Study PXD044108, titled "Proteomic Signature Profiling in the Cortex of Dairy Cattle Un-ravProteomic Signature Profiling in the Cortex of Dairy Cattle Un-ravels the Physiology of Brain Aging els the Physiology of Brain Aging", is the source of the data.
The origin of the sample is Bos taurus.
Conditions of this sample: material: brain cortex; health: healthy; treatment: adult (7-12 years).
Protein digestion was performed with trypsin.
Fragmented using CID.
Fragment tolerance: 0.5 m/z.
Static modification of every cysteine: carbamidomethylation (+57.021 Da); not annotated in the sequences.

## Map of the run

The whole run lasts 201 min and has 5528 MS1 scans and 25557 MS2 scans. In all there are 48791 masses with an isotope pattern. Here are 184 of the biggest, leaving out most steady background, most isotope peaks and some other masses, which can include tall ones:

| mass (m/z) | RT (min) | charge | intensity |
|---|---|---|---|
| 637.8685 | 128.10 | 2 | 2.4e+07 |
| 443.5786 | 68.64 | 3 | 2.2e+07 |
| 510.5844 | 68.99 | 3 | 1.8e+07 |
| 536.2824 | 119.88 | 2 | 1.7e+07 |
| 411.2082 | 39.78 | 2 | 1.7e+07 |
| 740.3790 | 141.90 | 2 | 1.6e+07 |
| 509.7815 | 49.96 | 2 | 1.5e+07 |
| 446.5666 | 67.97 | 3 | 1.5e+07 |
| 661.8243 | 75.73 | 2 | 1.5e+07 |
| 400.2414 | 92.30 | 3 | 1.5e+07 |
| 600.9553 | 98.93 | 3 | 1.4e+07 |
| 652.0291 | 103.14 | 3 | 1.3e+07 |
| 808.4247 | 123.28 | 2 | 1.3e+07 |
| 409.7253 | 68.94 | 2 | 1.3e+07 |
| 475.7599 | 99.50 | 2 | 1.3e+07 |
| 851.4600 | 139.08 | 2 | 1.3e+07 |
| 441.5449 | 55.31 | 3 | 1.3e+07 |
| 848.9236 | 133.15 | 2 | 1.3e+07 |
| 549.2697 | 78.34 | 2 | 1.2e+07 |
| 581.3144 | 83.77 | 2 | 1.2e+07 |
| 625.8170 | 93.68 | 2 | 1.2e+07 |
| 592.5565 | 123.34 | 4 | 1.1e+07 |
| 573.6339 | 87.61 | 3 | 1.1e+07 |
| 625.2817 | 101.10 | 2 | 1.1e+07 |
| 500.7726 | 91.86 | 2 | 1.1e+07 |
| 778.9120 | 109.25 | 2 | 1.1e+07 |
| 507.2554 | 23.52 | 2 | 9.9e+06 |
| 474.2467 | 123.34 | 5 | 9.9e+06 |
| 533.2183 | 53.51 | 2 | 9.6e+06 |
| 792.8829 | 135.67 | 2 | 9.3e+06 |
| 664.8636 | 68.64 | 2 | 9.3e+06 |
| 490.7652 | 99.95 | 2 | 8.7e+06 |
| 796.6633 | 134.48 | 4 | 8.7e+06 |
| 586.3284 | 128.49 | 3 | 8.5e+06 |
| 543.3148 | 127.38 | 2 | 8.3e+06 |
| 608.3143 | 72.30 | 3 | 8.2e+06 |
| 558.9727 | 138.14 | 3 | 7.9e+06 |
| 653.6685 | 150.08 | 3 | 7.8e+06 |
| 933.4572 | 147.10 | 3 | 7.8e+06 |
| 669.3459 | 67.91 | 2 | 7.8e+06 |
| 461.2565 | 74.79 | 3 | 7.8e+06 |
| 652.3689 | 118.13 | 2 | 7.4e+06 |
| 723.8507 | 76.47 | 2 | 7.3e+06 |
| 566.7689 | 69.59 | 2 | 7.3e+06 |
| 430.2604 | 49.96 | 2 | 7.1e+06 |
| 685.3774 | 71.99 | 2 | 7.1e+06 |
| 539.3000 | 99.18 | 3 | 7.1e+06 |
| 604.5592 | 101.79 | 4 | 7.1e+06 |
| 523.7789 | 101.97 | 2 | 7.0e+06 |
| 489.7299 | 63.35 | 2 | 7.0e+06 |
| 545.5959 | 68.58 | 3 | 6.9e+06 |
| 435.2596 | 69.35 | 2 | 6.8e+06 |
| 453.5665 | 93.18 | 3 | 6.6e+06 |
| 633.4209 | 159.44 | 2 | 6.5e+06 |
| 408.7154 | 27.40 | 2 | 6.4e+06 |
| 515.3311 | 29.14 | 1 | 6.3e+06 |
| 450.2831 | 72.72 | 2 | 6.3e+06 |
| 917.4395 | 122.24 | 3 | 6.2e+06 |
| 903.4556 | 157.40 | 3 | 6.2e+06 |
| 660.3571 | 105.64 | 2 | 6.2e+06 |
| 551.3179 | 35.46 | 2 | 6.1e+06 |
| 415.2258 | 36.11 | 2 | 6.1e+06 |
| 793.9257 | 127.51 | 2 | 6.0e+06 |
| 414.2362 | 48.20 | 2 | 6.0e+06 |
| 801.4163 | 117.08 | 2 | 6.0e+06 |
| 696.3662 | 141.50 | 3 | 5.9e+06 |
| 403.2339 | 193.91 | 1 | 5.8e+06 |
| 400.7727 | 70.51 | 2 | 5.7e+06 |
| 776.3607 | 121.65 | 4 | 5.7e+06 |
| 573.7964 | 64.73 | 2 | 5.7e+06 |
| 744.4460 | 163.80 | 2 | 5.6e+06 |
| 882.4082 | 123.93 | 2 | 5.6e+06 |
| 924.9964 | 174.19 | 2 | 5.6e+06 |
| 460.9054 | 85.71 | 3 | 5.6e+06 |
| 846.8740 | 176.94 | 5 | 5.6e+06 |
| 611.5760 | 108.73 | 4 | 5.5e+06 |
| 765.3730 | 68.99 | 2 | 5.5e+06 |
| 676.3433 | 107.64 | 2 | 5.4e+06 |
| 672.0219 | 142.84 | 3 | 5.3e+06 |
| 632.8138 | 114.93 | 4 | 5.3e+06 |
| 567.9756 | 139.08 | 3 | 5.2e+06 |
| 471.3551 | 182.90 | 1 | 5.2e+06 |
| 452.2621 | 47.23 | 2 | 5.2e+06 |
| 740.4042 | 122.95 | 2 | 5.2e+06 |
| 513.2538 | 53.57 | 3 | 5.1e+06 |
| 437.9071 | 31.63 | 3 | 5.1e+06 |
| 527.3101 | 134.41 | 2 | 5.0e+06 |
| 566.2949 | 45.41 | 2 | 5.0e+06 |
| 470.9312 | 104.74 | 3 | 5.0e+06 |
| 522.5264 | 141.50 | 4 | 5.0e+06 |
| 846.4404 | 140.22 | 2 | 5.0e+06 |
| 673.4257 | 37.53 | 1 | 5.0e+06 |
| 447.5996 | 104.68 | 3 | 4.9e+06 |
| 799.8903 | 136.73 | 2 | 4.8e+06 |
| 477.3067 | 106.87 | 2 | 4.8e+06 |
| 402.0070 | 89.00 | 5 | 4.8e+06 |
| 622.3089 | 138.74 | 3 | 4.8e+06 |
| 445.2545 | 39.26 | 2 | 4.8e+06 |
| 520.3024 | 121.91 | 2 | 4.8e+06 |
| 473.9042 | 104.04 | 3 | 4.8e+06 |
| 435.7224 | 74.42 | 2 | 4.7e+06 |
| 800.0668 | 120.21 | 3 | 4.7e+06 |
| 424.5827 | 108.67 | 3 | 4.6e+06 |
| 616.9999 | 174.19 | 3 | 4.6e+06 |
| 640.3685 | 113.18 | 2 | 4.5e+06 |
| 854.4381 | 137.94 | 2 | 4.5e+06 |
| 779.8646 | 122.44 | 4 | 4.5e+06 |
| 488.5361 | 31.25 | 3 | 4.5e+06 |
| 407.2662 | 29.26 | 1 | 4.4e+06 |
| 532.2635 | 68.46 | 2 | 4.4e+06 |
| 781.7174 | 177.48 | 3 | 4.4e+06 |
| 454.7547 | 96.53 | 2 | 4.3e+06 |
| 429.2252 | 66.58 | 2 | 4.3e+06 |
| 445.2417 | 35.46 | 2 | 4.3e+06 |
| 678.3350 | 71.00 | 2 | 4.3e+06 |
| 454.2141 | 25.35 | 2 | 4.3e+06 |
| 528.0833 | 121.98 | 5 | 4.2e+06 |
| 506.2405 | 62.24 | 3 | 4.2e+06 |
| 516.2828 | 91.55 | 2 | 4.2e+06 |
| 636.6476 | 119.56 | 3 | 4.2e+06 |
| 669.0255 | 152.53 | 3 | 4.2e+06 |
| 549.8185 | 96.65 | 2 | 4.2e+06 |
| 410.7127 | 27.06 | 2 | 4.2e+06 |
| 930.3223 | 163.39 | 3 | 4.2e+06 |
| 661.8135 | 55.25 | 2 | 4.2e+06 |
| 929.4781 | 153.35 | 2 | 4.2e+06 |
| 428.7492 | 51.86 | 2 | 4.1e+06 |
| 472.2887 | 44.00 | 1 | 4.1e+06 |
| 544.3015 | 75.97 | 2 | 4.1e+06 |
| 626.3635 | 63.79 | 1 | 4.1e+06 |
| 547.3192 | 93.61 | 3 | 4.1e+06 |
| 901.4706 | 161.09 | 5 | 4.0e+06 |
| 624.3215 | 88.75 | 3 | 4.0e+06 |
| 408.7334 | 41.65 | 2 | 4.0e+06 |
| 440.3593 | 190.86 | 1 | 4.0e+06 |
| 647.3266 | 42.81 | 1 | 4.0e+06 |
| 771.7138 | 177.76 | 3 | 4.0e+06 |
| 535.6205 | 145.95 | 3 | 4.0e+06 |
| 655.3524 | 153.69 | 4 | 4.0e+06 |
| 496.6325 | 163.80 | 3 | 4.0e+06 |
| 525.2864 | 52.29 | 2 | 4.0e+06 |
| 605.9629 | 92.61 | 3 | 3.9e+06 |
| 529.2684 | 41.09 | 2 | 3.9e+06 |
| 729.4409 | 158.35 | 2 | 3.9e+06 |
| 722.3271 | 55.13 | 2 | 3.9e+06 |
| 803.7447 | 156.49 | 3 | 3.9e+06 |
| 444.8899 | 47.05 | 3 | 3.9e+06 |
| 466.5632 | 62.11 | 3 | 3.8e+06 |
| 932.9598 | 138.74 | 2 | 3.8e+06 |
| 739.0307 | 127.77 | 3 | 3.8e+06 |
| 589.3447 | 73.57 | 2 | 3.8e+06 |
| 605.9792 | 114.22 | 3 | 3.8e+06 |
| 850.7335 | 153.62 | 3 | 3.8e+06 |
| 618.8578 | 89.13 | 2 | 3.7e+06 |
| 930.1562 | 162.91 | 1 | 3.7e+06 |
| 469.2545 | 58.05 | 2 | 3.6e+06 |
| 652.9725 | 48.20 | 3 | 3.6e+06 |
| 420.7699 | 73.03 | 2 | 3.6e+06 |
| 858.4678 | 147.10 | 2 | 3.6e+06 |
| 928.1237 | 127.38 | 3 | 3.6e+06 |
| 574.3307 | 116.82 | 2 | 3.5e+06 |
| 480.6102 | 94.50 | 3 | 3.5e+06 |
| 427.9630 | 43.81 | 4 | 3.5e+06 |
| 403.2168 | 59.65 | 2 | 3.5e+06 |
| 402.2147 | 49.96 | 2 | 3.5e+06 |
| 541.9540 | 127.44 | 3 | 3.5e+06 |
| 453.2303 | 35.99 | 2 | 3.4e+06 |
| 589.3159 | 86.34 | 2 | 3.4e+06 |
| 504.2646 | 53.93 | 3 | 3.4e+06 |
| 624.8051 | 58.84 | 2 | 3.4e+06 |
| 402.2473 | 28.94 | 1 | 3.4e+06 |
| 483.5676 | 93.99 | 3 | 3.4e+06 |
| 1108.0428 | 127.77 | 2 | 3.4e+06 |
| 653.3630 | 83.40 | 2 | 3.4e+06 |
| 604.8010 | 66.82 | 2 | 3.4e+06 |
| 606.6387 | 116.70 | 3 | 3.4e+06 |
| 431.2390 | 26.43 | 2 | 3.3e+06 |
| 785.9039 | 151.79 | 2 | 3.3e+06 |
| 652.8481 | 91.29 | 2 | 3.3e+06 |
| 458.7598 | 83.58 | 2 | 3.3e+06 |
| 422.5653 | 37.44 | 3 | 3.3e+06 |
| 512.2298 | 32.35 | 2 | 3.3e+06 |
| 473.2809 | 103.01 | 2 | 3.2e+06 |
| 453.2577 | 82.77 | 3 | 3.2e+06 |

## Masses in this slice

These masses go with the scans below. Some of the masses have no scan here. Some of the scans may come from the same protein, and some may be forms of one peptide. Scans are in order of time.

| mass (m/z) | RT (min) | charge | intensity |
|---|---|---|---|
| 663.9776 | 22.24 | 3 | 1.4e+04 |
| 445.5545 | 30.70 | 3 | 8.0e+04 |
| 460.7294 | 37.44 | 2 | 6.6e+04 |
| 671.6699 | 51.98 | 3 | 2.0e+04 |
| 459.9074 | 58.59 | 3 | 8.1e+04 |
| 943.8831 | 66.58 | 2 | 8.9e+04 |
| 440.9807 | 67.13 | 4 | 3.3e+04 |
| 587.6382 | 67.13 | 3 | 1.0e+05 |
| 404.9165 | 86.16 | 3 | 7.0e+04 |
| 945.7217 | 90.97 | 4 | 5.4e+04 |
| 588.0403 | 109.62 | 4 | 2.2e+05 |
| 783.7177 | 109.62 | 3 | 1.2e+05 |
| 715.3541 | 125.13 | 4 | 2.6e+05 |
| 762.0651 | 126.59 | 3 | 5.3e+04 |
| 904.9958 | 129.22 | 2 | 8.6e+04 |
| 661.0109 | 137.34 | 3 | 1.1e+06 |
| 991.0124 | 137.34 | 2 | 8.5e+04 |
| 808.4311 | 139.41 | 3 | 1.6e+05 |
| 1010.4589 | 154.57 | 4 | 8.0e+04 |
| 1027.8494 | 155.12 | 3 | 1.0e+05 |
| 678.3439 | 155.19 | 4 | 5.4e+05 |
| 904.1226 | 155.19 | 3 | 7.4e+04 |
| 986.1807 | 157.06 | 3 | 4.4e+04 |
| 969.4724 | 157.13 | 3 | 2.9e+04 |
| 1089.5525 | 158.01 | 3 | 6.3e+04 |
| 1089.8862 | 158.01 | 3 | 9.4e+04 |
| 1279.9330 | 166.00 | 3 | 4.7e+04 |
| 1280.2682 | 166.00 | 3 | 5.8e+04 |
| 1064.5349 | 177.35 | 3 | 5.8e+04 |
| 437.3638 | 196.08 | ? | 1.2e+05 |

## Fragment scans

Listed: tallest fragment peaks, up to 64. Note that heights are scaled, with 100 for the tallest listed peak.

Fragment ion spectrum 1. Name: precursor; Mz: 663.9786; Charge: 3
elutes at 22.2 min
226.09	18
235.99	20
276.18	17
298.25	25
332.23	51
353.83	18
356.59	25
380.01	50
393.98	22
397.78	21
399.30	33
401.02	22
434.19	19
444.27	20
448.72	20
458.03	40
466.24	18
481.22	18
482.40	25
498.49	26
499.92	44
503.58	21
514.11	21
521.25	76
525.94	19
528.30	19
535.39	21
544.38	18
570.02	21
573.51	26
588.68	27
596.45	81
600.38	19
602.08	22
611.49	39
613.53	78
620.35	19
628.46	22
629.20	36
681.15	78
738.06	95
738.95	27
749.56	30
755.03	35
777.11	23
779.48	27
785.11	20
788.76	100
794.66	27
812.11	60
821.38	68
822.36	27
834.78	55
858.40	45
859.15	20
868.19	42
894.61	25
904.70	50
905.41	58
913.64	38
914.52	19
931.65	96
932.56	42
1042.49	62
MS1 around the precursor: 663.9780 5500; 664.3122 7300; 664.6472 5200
Possible sequences:
1. QGAGTTN[+0.9840]GKDKPSGENDGQK - 0.35
2. QGAGTTNGKDKPSGEN[+0.9840]DGQK - 0.05
Positional isomers that this scan does not fully resolve.
Protein: Calmodulin regulator protein PCP4 (PCP4, Q148C4), if the peptide is right
Annotated peaks (top candidate): 332.23 (y3) | 834.78 (y8) | 738.06 (y14^2) | 788.76 (y15^2) | 544.38 (y5-NH3) | 498.49 (b6-H2O) | 570.02 (b12-H2O^2) | 613.53 (b7-H2O or b13-H2O^2) | 931.65 (y9 or b10)

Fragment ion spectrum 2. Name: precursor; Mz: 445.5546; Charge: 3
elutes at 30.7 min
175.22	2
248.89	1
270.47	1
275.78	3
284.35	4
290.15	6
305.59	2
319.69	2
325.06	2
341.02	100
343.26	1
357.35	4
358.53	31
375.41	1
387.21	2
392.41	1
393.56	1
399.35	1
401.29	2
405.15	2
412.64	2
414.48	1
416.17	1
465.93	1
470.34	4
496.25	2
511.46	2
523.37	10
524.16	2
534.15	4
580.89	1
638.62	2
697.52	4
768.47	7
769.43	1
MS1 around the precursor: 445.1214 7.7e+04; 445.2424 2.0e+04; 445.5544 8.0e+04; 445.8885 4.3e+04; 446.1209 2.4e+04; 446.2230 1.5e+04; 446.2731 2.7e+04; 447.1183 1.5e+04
Possible sequences:
1. RKNPAAYEN[+0.9840]DR - 0.99
Protein: Cytochrome b-c1 complex subunit 8 (UQCRQ, P13271)
Annotated peaks: 290.15 (y2) | 405.15 (y3) | 534.15 (y4) | 697.52 (y5) | 768.47 (y6) | 284.35 (b5^2) | 638.62 (b6) | 401.29 (b7^2) | 523.37 (b9^2) | 387.21 (y3-H2O) | 769.43 (y6 isotope)

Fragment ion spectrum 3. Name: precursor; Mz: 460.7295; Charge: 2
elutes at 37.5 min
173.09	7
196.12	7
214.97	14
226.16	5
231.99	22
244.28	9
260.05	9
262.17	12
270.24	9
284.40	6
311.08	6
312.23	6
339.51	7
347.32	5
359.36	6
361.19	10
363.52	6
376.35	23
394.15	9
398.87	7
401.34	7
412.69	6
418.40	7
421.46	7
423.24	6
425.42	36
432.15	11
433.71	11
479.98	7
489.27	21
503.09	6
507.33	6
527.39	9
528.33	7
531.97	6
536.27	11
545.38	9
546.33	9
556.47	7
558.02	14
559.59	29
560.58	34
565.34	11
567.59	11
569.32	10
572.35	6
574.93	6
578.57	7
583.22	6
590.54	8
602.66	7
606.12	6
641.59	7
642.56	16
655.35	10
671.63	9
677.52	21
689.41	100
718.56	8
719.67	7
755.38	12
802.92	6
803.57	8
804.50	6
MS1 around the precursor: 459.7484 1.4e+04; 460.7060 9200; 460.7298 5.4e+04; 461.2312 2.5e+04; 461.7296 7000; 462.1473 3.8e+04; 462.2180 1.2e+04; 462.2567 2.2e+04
Possible sequences:
1. ACEAITAGK - 0.90
Protein: Guanine nucleotide-binding protein-like 1 (GNL1, A0A3Q1MEA6)
Annotated peaks: 376.35 (y4) | 489.27 (y5) | 560.58 (y6) | 689.41 (y7) | 425.42 (y8^2) | 231.99 (b2) | 361.19 (b3) | 432.15 (b4) | 545.38 (b5) | 527.39 (b5-H2O)

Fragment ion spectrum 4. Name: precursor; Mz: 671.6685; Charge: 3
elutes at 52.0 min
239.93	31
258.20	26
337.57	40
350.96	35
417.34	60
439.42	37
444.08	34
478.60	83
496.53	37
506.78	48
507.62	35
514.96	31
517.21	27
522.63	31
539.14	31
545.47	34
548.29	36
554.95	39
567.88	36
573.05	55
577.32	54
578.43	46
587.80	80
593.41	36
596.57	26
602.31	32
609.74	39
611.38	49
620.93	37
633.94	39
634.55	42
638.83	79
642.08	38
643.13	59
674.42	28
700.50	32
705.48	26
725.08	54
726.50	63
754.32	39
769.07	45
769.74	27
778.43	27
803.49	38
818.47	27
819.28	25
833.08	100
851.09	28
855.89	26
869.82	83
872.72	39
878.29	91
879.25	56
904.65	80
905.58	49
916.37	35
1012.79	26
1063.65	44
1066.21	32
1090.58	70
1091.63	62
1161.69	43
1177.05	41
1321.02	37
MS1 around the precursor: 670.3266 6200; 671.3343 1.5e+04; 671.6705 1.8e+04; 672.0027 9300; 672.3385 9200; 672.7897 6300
Possible sequences:
1. EKTVQQHAGETEPVATMR picked at isotope +1 - 0.70
2. EKTVQ[+0.9840]QHAGETEPVATMR - 0.15
3. EKTVQQ[+0.9840]HAGETEPVATMR - 0.15
Deamidation and a 13C precursor both add about 1 Da.
Protein: Hydroxyacylglutathione hydrolase, mitochondrial (HAGH, Q3B7M2)
Annotated peaks (top candidate): 478.60 (y4) | 577.32 (y5) | 674.42 (y6) | 803.49 (y7) | 904.65 (y8) | 517.21 (y9^2) | 1090.58 (y10) | 1161.69 (y11) | 878.29 (y16^2) | 258.20 (b2) | 554.95 (b10^2) | 818.47 (y15-H2O^2) | 596.57 (b11-H2O^2) | 905.58 (y8 isotope) | 1091.63 (y10 isotope)

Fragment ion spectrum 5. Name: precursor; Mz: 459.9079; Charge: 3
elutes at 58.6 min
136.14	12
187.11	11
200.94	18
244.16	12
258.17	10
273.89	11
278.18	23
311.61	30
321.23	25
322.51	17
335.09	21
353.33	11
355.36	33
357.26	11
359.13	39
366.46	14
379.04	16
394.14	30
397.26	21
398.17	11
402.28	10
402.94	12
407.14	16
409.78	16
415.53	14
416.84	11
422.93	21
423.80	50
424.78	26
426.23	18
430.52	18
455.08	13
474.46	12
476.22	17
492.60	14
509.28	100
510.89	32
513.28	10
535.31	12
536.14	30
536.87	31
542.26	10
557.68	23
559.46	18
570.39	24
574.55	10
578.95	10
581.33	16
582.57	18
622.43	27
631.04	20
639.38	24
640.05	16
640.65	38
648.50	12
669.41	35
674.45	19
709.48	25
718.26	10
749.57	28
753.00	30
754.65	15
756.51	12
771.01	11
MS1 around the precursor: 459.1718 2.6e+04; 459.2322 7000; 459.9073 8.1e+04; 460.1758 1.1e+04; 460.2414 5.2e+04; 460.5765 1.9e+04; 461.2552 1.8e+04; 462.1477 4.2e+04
Possible sequences:
1. VDKAVGVSIDCSK - 0.99
Protein: Ig-like domain-containing protein (A0AAA9T0J6)
Annotated peaks: 394.14 (y3) | 509.28 (y4) | 622.43 (y5) | 709.48 (y6) | 355.36 (y6^2) | 582.57 (y11^2) | 640.05 (y12^2) | 513.28 (b5) | 570.39 (b6) | 669.41 (b7) | 756.51 (b8) | 379.04 (b8^2) | 187.11 (a2)

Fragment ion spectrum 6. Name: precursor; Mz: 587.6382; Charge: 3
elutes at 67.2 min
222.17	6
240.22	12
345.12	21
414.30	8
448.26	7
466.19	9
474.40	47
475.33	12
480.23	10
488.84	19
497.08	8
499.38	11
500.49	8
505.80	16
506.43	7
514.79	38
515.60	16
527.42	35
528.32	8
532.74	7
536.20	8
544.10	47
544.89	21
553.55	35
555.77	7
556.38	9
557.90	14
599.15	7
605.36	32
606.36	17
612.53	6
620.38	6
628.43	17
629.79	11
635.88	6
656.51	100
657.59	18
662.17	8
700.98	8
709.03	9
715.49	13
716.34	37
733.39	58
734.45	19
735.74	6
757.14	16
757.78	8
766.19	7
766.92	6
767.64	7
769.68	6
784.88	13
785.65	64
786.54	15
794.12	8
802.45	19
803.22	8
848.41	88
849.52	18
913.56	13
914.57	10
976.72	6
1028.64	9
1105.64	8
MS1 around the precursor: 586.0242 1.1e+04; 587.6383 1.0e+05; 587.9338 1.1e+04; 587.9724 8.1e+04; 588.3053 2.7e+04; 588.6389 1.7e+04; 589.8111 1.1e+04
Possible sequences:
1. RLGSLEEKDQMEAVR - 0.99
Protein: A-type potassium channel modulatory protein DPP6 (DPP6, P42659)
Annotated peaks: 345.12 (y3) | 474.40 (y4) | 605.36 (y5) | 733.39 (y6) | 848.41 (y7) | 976.72 (y8) | 488.84 (y8^2) | 1105.64 (y9) | 553.55 (y9^2) | 414.30 (b4) | 527.42 (b5) | 656.51 (b6) | 913.56 (b8) | 1028.64 (b9) | 514.79 (b9^2) | 715.49 (y6-H2O) | 505.80 (b9-H2O^2) | 499.38 (a5) | 628.43 (a6) | 709.03 (b12^2 or y12-H2O^2) | 475.33 (y4 isotope) | 528.32 (b5 isotope) | 657.59 (b6 isotope) | 734.45 (y6 isotope) | 849.52 (y7 isotope)

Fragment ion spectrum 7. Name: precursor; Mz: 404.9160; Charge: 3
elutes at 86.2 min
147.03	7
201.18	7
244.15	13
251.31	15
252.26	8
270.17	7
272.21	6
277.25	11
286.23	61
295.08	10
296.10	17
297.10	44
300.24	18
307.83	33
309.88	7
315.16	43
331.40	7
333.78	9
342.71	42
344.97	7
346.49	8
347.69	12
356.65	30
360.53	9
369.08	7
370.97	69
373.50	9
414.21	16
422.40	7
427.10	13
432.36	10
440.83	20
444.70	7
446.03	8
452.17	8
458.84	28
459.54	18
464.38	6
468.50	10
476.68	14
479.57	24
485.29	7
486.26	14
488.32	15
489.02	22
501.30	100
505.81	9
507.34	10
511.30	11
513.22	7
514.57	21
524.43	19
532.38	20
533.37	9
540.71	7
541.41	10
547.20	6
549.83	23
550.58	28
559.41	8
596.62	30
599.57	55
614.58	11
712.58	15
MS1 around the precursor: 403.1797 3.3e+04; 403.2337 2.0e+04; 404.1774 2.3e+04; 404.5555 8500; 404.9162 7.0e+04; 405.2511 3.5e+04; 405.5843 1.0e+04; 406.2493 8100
Possible sequences:
1. LRESLLSVAPK - 0.99
Protein: 4-aminobutyrate aminotransferase, mitochondrial (ABAT, F1MFB7)
Annotated peaks: 147.03 (y1) | 244.15 (y2) | 315.16 (y3) | 414.21 (y4) | 501.30 (y5) | 251.31 (y5^2) | 614.58 (y6) | 307.83 (y6^2) | 550.58 (y10^2) | 270.17 (b2) | 486.26 (b4) | 599.57 (b5) | 300.24 (b5^2) | 712.58 (b6) | 356.65 (b6^2) | 485.29 (b9^2) | 297.10 (y3-H2O)

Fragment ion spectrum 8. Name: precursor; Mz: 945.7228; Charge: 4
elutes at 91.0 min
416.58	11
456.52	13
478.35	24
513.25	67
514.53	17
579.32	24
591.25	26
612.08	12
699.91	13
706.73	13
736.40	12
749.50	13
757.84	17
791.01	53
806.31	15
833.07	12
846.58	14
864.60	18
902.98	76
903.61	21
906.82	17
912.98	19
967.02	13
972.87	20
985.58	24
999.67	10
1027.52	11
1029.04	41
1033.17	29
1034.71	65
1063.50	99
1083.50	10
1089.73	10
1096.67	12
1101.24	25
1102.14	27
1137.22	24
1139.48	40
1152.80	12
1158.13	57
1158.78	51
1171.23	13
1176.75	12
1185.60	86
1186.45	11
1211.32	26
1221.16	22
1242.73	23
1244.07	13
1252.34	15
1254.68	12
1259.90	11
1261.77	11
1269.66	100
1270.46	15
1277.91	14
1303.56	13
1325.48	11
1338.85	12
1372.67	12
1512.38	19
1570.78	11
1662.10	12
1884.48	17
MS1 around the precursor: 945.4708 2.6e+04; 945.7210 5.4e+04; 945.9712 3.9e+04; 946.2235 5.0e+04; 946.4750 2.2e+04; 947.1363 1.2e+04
Possible sequences:
1. LGHGLLSGEYSKPAPESGDGEQVTEQKEVQ[+0.9840]DGIAPR - 0.85
Protein: Ubiquitin carboxyl-terminal hydrolase (USP5, F1N3P2)
Annotated peaks: 513.25 (y5) | 985.58 (y9) | 736.40 (y13^2) | 1570.78 (y14) | 1029.04 (y19^2) | 1137.22 (y21^2) | 1185.60 (y22^2) | 791.01 (y22^3) | 1221.16 (y23^2) | 1269.66 (y24^2) | 972.87 (y27^3) | 1139.48 (y32^3) | 478.35 (b5) | 864.60 (b9) | 1027.52 (b10) | 514.53 (b10^2) | 1242.73 (b12) | 1512.38 (b29^2) | 1176.75 (y22-H2O^2) | 846.58 (b9-H2O)

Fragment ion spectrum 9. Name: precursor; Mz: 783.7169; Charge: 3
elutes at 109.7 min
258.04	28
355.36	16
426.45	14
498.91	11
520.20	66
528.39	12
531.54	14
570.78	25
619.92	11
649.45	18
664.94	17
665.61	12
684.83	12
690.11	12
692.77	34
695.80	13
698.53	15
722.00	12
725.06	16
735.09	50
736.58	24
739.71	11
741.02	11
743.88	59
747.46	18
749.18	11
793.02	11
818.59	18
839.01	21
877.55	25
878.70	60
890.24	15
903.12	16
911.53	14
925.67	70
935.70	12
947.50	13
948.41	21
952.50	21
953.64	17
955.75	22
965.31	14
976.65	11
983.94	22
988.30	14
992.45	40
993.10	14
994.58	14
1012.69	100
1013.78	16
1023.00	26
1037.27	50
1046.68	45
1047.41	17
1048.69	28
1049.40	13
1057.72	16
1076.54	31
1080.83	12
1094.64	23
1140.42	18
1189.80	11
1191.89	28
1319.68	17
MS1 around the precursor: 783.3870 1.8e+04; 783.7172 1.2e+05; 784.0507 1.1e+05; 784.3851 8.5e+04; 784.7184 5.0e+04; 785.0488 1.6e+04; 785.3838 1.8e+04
Possible sequences:
1. EQWTKYEEDKSYLEPYLK - 0.99
Protein: Cytochrome b-c1 complex subunit 7 (UQCRB, P00129)
Annotated peaks: 520.20 (y4) | 649.45 (y5) | 925.67 (y7) | 1012.69 (y8) | 570.78 (y9^2) | 692.77 (y11^2) | 839.01 (y13^2) | 903.12 (y14^2) | 1046.68 (y16^2) | 741.02 (y17^3) | 258.04 (b2) | 965.31 (b7) | 1094.64 (b8) | 994.58 (y8-H2O) | 947.50 (b7-H2O) | 948.41 (b7-NH3) | 1076.54 (b8-H2O) | 735.09 (b17^3 or y17-H2O^3) | 1013.78 (y8 isotope)

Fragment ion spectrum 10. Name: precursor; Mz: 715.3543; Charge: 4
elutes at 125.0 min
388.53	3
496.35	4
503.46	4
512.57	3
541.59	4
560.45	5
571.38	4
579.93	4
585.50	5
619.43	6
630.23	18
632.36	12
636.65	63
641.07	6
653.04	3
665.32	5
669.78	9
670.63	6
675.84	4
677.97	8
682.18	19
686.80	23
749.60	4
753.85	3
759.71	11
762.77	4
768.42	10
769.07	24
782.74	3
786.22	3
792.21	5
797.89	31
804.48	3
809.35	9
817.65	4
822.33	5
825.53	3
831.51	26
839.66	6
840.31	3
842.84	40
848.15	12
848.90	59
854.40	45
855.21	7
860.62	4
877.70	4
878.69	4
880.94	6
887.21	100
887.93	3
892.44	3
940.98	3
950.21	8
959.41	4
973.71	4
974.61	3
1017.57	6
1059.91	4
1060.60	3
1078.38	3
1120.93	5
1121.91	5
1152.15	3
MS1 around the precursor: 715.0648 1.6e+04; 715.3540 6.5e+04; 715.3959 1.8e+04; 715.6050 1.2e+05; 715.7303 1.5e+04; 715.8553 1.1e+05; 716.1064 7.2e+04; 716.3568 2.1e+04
Possible sequences: unknown

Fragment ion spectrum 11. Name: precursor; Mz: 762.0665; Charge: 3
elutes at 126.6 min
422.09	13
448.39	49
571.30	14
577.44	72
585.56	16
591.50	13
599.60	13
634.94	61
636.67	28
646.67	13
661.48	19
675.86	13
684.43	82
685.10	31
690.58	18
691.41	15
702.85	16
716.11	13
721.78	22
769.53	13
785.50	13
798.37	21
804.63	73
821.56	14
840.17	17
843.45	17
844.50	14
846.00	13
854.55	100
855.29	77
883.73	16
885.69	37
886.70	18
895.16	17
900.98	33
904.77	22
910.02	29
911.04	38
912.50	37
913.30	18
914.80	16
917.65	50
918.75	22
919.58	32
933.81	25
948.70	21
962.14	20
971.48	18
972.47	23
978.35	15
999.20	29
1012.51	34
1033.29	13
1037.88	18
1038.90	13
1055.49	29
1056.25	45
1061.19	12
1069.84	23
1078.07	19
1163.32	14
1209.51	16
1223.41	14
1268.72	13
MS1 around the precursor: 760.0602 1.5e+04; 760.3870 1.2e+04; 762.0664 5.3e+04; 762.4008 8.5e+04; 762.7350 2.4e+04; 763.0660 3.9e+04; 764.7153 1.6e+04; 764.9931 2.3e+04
Possible sequences:
1. VASQVDGGAQVQQVLNIECLR - 0.90
Protein: AP-2 complex subunit alpha (AP2A2, A0A3Q1LIW3)
Annotated peaks: 448.39 (y3) | 577.44 (y4) | 690.58 (y5) | 804.63 (y6) | 917.65 (y7) | 785.50 (b9) | 1012.51 (b11) | 1268.72 (b13) | 634.94 (b13^2) | 684.43 (b14^2) | 798.37 (b16^2) | 854.55 (b17^2) | 999.20 (b19^2) | 918.75 (y7 isotope)

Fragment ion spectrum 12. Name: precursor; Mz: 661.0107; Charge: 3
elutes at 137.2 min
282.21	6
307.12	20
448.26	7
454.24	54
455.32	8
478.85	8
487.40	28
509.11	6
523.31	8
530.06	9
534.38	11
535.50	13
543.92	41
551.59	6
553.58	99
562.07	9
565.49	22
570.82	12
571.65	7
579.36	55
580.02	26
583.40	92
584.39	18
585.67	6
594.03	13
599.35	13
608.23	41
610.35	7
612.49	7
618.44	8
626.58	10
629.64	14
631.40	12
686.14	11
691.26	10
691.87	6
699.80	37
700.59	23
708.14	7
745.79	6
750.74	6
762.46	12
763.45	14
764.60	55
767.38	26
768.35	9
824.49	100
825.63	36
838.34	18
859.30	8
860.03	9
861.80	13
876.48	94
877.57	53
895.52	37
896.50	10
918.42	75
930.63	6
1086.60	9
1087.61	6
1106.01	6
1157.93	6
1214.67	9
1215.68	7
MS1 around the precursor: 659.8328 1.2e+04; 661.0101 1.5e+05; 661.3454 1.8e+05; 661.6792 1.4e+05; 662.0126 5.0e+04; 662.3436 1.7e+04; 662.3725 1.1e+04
Possible sequences:
1. NLDKEYLPIAGLAEFCK - 0.99
Protein: Aspartate aminotransferase, mitochondrial (GOT2, P12344)
Annotated peaks: 307.12 (y2) | 454.24 (y3) | 583.40 (y4) | 767.38 (y6) | 824.49 (y7) | 895.52 (y8) | 448.26 (y8^2) | 553.58 (y10^2) | 585.67 (y15^3) | 763.45 (b6) | 876.48 (b7) | 487.40 (b8^2) | 1086.60 (b9) | 543.92 (b9^2) | 579.36 (b10^2) | 1214.67 (b11) | 608.23 (b11^2) | 699.80 (b13^2) | 764.60 (b14^2) | 838.34 (b15^2) | 918.42 (b16^2) | 455.32 (y3 isotope) | 584.39 (y4 isotope) | 768.35 (y6 isotope) | 825.63 (y7 isotope) | 896.50 (y8 isotope) | 1215.68 (b11 isotope)

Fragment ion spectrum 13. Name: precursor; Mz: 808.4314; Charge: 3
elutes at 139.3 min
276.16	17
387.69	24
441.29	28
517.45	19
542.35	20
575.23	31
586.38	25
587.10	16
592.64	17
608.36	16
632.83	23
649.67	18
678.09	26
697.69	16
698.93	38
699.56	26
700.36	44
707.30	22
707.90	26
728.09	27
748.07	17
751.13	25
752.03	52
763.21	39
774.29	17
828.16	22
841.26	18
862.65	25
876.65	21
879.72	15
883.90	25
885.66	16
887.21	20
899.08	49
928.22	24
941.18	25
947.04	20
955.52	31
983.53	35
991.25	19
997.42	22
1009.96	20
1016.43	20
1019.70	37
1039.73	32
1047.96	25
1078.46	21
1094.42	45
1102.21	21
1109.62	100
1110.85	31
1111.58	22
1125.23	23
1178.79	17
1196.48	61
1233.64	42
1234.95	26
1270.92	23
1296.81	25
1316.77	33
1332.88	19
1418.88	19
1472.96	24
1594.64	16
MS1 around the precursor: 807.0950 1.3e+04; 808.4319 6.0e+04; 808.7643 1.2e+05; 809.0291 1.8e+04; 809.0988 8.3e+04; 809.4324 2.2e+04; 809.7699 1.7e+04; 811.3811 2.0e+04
Possible sequences:
1. IAALQSAGVVVSMSPAQLGTTMYK - 0.90
Protein: Succinate--CoA ligase [ADP/GDP-forming] subunit alpha, mitochondrial (SUCLG1, Q58DR8)
Annotated peaks: 441.29 (y3) | 542.35 (y4) | 700.36 (y6) | 1109.62 (y10) | 1196.48 (y11) | 707.90 (y13^2) | 862.65 (b18^2) | 1296.81 (b14-H2O) | 697.69 (b15-H2O^2)

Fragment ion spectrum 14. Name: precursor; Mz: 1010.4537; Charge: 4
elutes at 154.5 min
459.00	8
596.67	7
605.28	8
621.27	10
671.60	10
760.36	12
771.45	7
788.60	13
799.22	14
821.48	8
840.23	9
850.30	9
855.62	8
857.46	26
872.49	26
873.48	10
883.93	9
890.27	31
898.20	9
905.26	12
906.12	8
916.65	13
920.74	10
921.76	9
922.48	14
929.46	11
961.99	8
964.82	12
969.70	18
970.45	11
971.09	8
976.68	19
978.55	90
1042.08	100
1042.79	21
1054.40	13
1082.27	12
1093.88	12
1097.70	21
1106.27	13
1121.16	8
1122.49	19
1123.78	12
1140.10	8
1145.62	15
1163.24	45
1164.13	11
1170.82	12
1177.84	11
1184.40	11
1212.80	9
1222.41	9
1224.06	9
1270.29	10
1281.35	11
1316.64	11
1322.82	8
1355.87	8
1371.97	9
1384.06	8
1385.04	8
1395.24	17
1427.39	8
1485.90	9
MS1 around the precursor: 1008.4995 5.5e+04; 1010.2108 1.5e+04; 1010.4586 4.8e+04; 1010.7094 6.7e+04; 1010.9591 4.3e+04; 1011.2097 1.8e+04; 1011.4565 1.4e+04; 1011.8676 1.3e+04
Possible sequences:
1. GQSSFSKEELETCMVNQAPGCPDYSILSFMGAFHGR picked at isotope +1 - 0.65
2. GQSSFSKEELETCMVN[+0.9840]QAPGCPDYSILSFMGAFHGR - 0.20
3. GQSSFSKEELETCMVNQ[+0.9840]APGCPDYSILSFMGAFHGR - 0.05
Deamidation and a 13C precursor both add about 1 Da.
Protein: 4-aminobutyrate aminotransferase, mitochondrial (ABAT, F1MFB7)
Annotated peaks (top candidate): 922.48 (y8) | 1122.49 (y10) | 1322.82 (y12) | 1485.90 (y13) | 929.46 (y16^2) | 671.60 (y18^3) | 1042.08 (y19^2) | 1163.24 (y21^2) | 1212.80 (y22^2) | 1222.41 (b11) | 857.46 (b15^2) | 978.55 (b17^2) | 1106.27 (y20^2 or y29^3)

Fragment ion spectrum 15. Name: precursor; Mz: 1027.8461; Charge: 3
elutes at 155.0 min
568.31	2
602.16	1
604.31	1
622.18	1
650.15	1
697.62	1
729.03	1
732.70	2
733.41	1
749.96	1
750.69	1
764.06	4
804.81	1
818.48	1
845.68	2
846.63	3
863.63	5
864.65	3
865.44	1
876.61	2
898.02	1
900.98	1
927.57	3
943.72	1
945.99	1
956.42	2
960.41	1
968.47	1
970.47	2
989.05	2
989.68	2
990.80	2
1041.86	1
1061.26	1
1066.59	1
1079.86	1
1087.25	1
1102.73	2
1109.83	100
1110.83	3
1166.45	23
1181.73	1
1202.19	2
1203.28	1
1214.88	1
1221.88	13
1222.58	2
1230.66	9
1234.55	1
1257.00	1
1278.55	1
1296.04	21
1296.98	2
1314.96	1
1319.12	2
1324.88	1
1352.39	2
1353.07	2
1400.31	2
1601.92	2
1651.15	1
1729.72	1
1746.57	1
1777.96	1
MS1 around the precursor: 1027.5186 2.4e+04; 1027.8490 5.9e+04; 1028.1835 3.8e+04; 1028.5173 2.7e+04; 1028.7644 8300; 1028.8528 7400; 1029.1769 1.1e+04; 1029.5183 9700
Possible sequences:
1. VDYIMQLPVPMDAALN[+0.9840]KEELLEYEEK - 0.80
Protein: Ubiquitin carboxyl-terminal hydrolase (USP5, F1N3P2), if the peptide is right
Annotated peaks: 568.31 (y4) | 1109.83 (y19^2) | 1166.45 (y20^2) | 1230.66 (y21^2) | 1296.04 (y22^2) | 863.63 (b7) | 1221.88 (y21-H2O^2) | 764.06 (b14-H2O^2) | 864.65 (b7 isotope)

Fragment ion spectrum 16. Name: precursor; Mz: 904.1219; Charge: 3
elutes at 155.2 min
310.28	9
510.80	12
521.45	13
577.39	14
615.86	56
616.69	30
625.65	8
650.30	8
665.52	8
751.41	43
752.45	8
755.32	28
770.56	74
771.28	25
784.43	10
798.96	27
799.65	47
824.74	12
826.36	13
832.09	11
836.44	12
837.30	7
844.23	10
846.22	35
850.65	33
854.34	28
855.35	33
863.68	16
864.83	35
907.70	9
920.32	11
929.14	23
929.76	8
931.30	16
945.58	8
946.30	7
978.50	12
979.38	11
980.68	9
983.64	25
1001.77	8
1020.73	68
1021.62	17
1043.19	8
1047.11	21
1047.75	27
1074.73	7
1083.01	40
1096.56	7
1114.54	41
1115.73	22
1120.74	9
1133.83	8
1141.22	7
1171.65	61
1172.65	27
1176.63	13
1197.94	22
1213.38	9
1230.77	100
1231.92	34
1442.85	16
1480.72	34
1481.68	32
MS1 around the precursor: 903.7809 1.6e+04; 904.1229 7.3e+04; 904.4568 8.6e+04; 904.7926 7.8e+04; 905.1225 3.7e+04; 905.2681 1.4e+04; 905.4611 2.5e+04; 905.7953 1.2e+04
Possible sequences:
1. SSWWAHVEMGPPDPILGVTEAFKR - 0.99
Protein: Aspartate aminotransferase, mitochondrial (GOT2, P12344)
Annotated peaks: 521.45 (y4) | 650.30 (y5) | 751.41 (y6) | 850.65 (y7) | 907.70 (y8) | 1020.73 (y9) | 510.80 (y9^2) | 1133.83 (y10) | 1230.77 (y11) | 615.86 (y11^2) | 1442.85 (y13) | 770.56 (y14^2) | 798.96 (y15^2) | 864.83 (y16^2) | 929.14 (y17^2) | 978.50 (y18^2) | 1047.11 (y19^2) | 1083.01 (y20^2) | 784.43 (y21^3) | 755.32 (b6) | 854.34 (b7) | 983.64 (b8) | 1114.54 (b9) | 1171.65 (b10) | 1480.72 (b13) | 931.30 (b17^2) | 980.68 (b18^2) | 836.44 (b7-H2O) | 1096.56 (b9-H2O) | 752.45 (y6 isotope) | 837.30 (b7-H2O isotope) | 1021.62 (y9 isotope) | 1115.73 (b9 isotope) | 1172.65 (b10 isotope) | 1231.92 (y11 isotope) | 1481.68 (b13 isotope)

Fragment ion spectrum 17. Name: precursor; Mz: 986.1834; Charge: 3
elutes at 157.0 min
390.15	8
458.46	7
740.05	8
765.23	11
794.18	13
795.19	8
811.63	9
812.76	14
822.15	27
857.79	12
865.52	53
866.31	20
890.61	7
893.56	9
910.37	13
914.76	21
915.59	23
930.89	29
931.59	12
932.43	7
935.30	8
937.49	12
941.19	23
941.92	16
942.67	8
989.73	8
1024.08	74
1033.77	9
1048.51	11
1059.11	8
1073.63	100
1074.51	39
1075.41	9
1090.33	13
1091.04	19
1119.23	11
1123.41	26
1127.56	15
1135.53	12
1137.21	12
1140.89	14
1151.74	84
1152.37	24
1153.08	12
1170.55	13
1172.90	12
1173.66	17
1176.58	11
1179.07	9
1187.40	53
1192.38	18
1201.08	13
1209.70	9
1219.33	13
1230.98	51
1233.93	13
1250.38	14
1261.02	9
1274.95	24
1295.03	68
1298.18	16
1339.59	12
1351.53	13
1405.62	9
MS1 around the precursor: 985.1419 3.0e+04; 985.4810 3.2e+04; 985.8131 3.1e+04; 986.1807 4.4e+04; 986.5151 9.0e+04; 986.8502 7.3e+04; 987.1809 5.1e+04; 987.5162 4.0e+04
Possible sequences:
1. IAALQSAGVVVSMSPAQLGTTMYKEFEK - 0.99
Protein: Succinate--CoA ligase [ADP/GDP-forming] subunit alpha, mitochondrial (SUCLG1, Q58DR8)
Annotated peaks: 1176.58 (y9) | 822.15 (y14^2) | 865.52 (y15^2) | 930.89 (y16^2) | 1024.08 (y18^2) | 1073.63 (y19^2) | 1123.41 (y20^2) | 1151.74 (y21^2) | 1187.40 (y22^2) | 1230.98 (y23^2) | 1295.03 (y24^2) | 1351.53 (y25^2) | 811.63 (b9) | 910.37 (b10) | 941.92 (b20^2) | 1405.62 (b27^2) | 942.67 (y27-H2O^3) | 893.56 (b10-NH3) | 1209.70 (b13-H2O) | 1048.51 (b22-H2O^2)

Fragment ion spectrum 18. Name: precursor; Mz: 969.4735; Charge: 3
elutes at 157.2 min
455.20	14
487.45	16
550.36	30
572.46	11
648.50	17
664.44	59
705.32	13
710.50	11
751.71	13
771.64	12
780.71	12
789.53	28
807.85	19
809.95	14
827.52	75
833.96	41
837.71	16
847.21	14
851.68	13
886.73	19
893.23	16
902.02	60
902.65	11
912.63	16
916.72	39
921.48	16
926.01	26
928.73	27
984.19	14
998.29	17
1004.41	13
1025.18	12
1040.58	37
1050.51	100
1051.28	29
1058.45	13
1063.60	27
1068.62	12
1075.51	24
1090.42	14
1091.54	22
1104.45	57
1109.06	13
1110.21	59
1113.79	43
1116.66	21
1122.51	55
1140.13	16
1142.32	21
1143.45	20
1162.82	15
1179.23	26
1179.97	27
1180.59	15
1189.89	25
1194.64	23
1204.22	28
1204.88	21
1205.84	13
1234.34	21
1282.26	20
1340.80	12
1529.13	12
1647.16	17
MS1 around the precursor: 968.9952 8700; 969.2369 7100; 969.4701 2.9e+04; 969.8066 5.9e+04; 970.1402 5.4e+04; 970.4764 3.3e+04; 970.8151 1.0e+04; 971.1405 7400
Possible sequences:
1. EKYSIGEPTVPSTIAEEFTYNPFMR - 0.90
Protein: Hydroxyacylglutathione hydrolase, mitochondrial (HAGH, Q3B7M2)
Annotated peaks: 550.36 (y4) | 664.44 (y5) | 827.52 (y6) | 928.73 (y7) | 1075.51 (y8) | 1204.88 (y9) | 809.95 (y13^2) | 902.02 (y15^2) | 1050.51 (y18^2) | 1104.45 (b10) | 916.72 (b17^2) | 1040.58 (b19^2) | 1122.51 (b20^2) | 1179.23 (b21^2) | 789.53 (b7-H2O) | 1205.84 (y9 isotope)

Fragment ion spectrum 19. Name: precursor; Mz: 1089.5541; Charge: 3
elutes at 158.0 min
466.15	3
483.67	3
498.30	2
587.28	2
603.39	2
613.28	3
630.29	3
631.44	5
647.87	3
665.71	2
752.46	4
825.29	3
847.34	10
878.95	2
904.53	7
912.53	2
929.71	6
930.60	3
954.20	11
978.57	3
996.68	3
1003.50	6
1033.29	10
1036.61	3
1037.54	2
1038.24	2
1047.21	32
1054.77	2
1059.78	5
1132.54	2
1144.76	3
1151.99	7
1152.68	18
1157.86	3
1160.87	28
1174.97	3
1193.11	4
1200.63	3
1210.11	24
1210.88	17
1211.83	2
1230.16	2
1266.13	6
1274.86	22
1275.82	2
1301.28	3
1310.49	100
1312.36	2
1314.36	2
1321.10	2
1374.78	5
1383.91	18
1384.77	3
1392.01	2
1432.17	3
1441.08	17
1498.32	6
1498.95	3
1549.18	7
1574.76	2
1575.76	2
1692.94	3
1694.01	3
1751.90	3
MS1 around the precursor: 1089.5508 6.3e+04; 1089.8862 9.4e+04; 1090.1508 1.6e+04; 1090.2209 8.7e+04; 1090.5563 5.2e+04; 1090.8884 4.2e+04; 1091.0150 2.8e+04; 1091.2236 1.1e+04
Possible sequences:
1. GLTDNFAEVQVSVVDCPDLTKEPFTFPIK - 0.99
Protein: Ester hydrolase C11orf54 homolog (Q2HJH3)
Annotated peaks: 752.46 (y6) | 978.57 (y8) | 1692.94 (y14) | 847.34 (y14^2) | 904.53 (y15^2) | 954.20 (y16^2) | 1003.50 (y17^2) | 1047.21 (y18^2) | 1160.87 (y20^2) | 1274.86 (y22^2) | 1310.49 (y23^2) | 1383.91 (y24^2) | 1441.08 (y25^2) | 1498.32 (y26^2) | 1033.29 (y27^3) | 1574.76 (b15) | 630.29 (b6-H2O) | 1575.76 (b15 isotope) | 1694.01 (y14 isotope)

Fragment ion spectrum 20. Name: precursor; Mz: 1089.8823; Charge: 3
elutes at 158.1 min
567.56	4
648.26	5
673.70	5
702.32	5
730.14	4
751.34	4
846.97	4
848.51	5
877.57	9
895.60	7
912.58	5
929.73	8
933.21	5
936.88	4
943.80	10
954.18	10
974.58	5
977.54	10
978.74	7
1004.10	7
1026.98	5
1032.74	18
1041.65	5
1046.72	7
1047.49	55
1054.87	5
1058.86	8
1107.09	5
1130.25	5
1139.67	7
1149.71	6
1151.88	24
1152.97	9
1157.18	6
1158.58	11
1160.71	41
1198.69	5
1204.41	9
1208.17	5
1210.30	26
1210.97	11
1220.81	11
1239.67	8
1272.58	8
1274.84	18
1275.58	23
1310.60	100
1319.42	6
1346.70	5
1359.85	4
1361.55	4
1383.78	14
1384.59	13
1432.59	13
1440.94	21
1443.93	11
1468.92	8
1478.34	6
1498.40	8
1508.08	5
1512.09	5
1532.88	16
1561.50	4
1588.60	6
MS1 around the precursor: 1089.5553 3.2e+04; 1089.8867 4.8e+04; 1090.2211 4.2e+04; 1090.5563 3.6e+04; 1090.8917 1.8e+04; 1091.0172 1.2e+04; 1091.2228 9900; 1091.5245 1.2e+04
Possible sequences:
1. GLTDNFAEVQVSVVDCPDLTKEPFTFPIK picked at isotope +1 - 0.65
2. GLTDNFAEVQ[+0.9840]VSVVDCPDLTKEPFTFPIK - 0.10
3. GLTDN[+0.9840]FAEVQVSVVDCPDLTKEPFTFPIK - 0.05
Protein: Ester hydrolase C11orf54 homolog (Q2HJH3)
Annotated peaks (top candidate): 1532.88 (y13) | 846.97 (y14^2) | 954.18 (y16^2) | 1047.49 (y18^2) | 1160.71 (y20^2) | 1210.30 (y21^2) | 1274.84 (y22^2) | 1310.60 (y23^2) | 1383.78 (y24^2) | 1440.94 (y25^2) | 1498.40 (y26^2) | 648.26 (b6) | 848.51 (b8) | 1151.88 (y20-H2O^2) | 702.32 (b7-NH3)

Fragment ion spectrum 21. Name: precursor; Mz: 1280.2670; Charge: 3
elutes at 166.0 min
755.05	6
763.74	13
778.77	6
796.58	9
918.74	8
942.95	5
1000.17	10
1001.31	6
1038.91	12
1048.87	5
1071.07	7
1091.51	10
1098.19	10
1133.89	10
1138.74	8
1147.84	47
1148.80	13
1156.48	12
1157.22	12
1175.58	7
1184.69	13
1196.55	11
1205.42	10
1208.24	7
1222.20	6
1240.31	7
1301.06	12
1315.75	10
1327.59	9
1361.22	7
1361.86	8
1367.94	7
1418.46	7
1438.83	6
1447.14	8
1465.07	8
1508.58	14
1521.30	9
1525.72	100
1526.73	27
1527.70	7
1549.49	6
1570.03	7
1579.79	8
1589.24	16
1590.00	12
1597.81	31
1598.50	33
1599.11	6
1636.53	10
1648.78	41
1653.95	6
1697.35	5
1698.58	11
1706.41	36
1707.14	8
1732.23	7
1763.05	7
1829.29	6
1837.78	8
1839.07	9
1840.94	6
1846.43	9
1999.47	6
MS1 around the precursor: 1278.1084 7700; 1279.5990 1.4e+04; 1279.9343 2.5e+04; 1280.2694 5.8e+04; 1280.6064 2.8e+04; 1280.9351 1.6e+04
Possible sequences:
1. LTVIDTPGFGDHINNEN[+0.9840]CWQPIMQFINDQYEK picked at isotope +1 - 0.35
2. LTVIDTPGFGDHINN[+0.9840]ENCWQPIMQFINDQYEK picked at isotope +1 - 0.25
3. LTVIDTPGFGDHIN[+0.9840]NENCWQPIMQFINDQYEK picked at isotope +1 - 0.25
Protein: Septin 9 (SEPTIN9, A0A3Q1MB56)
Annotated peaks (top candidate): 796.58 (y6) | 1184.69 (y9) | 1315.75 (y10) | 1525.72 (y12) | 763.74 (y12^2) | 1653.95 (y13) | 1361.86 (y21^2) | 1521.30 (y24^2) | 1598.50 (y26^2) | 1648.78 (y27^2) | 1706.41 (y28^2) | 1763.05 (y29^2) | 1839.07 (b17) | 1000.17 (b18^2) | 1157.22 (b20^2) | 1205.42 (b21^2) | 1327.59 (b23^2) | 1465.07 (b25^2) | 1636.53 (b28^2) | 1846.43 (b31^2) | 1438.83 (y23-H2O^2) | 1697.35 (y28-H2O^2) | 1196.55 (b21-H2O^2) | 1570.03 (b27-H2O^2) | 1526.73 (y12 isotope)

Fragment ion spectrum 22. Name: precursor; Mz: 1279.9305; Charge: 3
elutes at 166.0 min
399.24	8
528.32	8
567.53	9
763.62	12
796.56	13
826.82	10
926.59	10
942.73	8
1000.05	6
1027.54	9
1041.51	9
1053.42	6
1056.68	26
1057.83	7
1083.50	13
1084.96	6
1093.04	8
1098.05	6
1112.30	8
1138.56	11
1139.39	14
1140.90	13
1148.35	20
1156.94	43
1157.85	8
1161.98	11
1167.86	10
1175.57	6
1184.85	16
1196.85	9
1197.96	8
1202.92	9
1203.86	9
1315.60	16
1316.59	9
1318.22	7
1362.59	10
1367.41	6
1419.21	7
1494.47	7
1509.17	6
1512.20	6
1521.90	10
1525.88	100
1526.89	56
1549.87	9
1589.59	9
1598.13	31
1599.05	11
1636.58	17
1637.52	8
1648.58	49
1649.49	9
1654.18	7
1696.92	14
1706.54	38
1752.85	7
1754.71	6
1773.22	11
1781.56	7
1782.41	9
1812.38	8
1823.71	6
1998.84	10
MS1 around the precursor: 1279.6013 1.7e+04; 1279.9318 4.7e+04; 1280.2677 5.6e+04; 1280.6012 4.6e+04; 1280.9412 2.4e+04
Possible sequences:
1. LTVIDTPGFGDHINNEN[+0.9840]CWQPIMQFINDQYEK - 0.40
2. LTVIDTPGFGDHINN[+0.9840]ENCWQPIMQFINDQYEK - 0.25
3. LTVIDTPGFGDHIN[+0.9840]NENCWQPIMQFINDQYEK - 0.25
Positional isomers that this scan does not fully resolve.
Protein: Septin 9 (SEPTIN9, A0A3Q1MB56)
Annotated peaks (top candidate): 567.53 (y4) | 796.56 (y6) | 1056.68 (y8) | 1184.85 (y9) | 1315.60 (y10) | 1525.88 (y12) | 763.62 (y12^2) | 1654.18 (y13) | 1419.21 (y22^2) | 1549.87 (y25^2) | 1598.13 (y26^2) | 1648.58 (y27^2) | 1706.54 (y28^2) | 1812.38 (y30^2) | 1998.84 (b18) | 1000.05 (b18^2) | 1093.04 (b19^2) | 1156.94 (b20^2) | 1636.58 (b28^2) | 1589.59 (y26-H2O^2) | 926.59 (b9-H2O) | 1148.35 (b20-H2O^2) | 1196.85 (b21-H2O^2) | 1773.22 (b30-H2O^2) | 1057.83 (y8 isotope) | 1316.59 (y10 isotope) | 1526.89 (y12 isotope)

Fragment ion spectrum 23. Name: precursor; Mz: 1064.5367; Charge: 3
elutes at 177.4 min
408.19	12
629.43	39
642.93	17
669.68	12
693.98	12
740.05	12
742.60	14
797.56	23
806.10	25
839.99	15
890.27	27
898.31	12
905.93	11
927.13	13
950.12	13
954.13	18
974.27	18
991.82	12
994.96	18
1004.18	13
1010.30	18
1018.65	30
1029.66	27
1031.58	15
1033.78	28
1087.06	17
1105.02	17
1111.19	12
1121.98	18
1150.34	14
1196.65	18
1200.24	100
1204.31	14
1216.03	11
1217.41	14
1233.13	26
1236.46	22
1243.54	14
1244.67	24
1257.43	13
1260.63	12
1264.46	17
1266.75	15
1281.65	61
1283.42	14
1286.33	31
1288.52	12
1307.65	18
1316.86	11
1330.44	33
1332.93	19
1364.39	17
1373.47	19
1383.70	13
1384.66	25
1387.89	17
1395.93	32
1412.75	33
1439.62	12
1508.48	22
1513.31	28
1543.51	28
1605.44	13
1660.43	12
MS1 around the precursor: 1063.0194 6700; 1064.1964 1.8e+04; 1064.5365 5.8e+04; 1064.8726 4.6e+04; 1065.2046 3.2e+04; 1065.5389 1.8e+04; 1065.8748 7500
Possible sequences:
1. EFLAAMEPEPEPAPAPDEWLDILGNGLLR picked at isotope +1 - 0.90
Protein: peptidylprolyl isomerase (FKBP8, A0A3Q1LK42)
Annotated peaks: 629.43 (y6) | 742.60 (y7) | 806.10 (y14^2) | 890.27 (y16^2) | 974.27 (y18^2) | 1087.06 (y20^2) | 1200.24 (y22^2) | 1330.44 (y24^2) | 1018.65 (b9) | 1244.67 (b11) | 1412.75 (b13) | 1111.19 (b20^2) | 1281.65 (b23^2) | 1395.93 (b26^2) | 1029.66 (y19-H2O^2)

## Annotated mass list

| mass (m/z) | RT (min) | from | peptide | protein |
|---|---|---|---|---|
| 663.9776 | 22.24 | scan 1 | QGAGTTN[+0.9840]GKDKPSGENDGQK (only a guess) | PCP4, if the peptide is right |
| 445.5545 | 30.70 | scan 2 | RKNPAAYEN[+0.9840]DR | UQCRQ |
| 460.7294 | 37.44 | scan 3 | ACEAITAGK | GNL1 |
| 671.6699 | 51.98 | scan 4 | EKTVQQHAGETEPVATMR picked at isotope +1 (uncertain) | HAGH |
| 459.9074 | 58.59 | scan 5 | VDKAVGVSIDCSK | Ig-like domain-containing protein (A0AAA9T0J6) |
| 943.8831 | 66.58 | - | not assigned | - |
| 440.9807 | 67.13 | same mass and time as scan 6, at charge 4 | RLGSLEEKDQMEAVR | DPP6 |
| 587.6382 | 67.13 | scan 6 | RLGSLEEKDQMEAVR | DPP6 |
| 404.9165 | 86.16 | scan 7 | LRESLLSVAPK | ABAT |
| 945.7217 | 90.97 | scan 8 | LGHGLLSGEYSKPAPESGDGEQVTEQKEVQ[+0.9840]DGIAPR | USP5 |
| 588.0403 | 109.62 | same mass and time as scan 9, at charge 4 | EQWTKYEEDKSYLEPYLK | UQCRB |
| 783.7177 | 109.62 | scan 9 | EQWTKYEEDKSYLEPYLK | UQCRB |
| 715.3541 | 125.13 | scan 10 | not assigned | - |
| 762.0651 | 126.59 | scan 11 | VASQVDGGAQVQQVLNIECLR | AP2A2 |
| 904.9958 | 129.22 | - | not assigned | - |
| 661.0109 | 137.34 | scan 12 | NLDKEYLPIAGLAEFCK | GOT2 |
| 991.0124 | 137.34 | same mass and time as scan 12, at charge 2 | NLDKEYLPIAGLAEFCK | GOT2 |
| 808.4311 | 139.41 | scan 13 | IAALQSAGVVVSMSPAQLGTTMYK | SUCLG1 |
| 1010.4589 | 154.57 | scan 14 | GQSSFSKEELETCMVNQAPGCPDYSILSFMGAFHGR picked at isotope +1 (uncertain) | ABAT |
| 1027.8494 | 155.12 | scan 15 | VDYIMQLPVPMDAALN[+0.9840]KEELLEYEEK (uncertain) | USP5, if the peptide is right |
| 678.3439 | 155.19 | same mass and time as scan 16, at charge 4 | SSWWAHVEMGPPDPILGVTEAFKR | GOT2 |
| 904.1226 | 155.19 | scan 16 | SSWWAHVEMGPPDPILGVTEAFKR | GOT2 |
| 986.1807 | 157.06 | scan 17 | IAALQSAGVVVSMSPAQLGTTMYKEFEK | SUCLG1 |
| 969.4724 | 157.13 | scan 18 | EKYSIGEPTVPSTIAEEFTYNPFMR | HAGH |
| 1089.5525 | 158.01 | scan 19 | GLTDNFAEVQVSVVDCPDLTKEPFTFPIK | Ester hydrolase C11orf54 homolog (Q2HJH3) |
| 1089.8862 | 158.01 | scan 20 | GLTDNFAEVQVSVVDCPDLTKEPFTFPIK picked at isotope +1 (modification uncertain) | Ester hydrolase C11orf54 homolog (Q2HJH3) |
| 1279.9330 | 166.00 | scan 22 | LTVIDTPGFGDHINNEN[+0.9840]CWQPIMQFINDQYEK (site uncertain) | SEPTIN9 |
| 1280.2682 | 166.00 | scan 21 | LTVIDTPGFGDHINNEN[+0.9840]CWQPIMQFINDQYEK picked at isotope +1 (uncertain) | SEPTIN9 |
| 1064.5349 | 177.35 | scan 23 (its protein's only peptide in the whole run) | EFLAAMEPEPEPAPAPDEWLDILGNGLLR picked at isotope +1 | FKBP8 (rests on one peptide) |
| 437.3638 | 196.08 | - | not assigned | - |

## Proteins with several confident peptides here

- Scans 4 and 18: 2 peptides of Hydroxyacylglutathione hydrolase, mitochondrial (HAGH, Q3B7M2). These scans cover residues 250-274 and 277-294 of its 308 residues.
- Scans 7 and 14: 2 peptides of 4-aminobutyrate aminotransferase, mitochondrial (ABAT, F1MFB7). These scans cover residues 143-153 and 185-220 of its 511 residues.
- Scans 12 and 16: 2 peptides of Aspartate aminotransferase, mitochondrial (GOT2, P12344). These scans cover residues 30-53 and 91-107 of its 430 residues.
- Scans 13 and 17: 2 peptides of Succinate--CoA ligase [ADP/GDP-forming] subunit alpha, mitochondrial (SUCLG1, Q58DR8). These scans cover residues 315-342 of its 346 residues.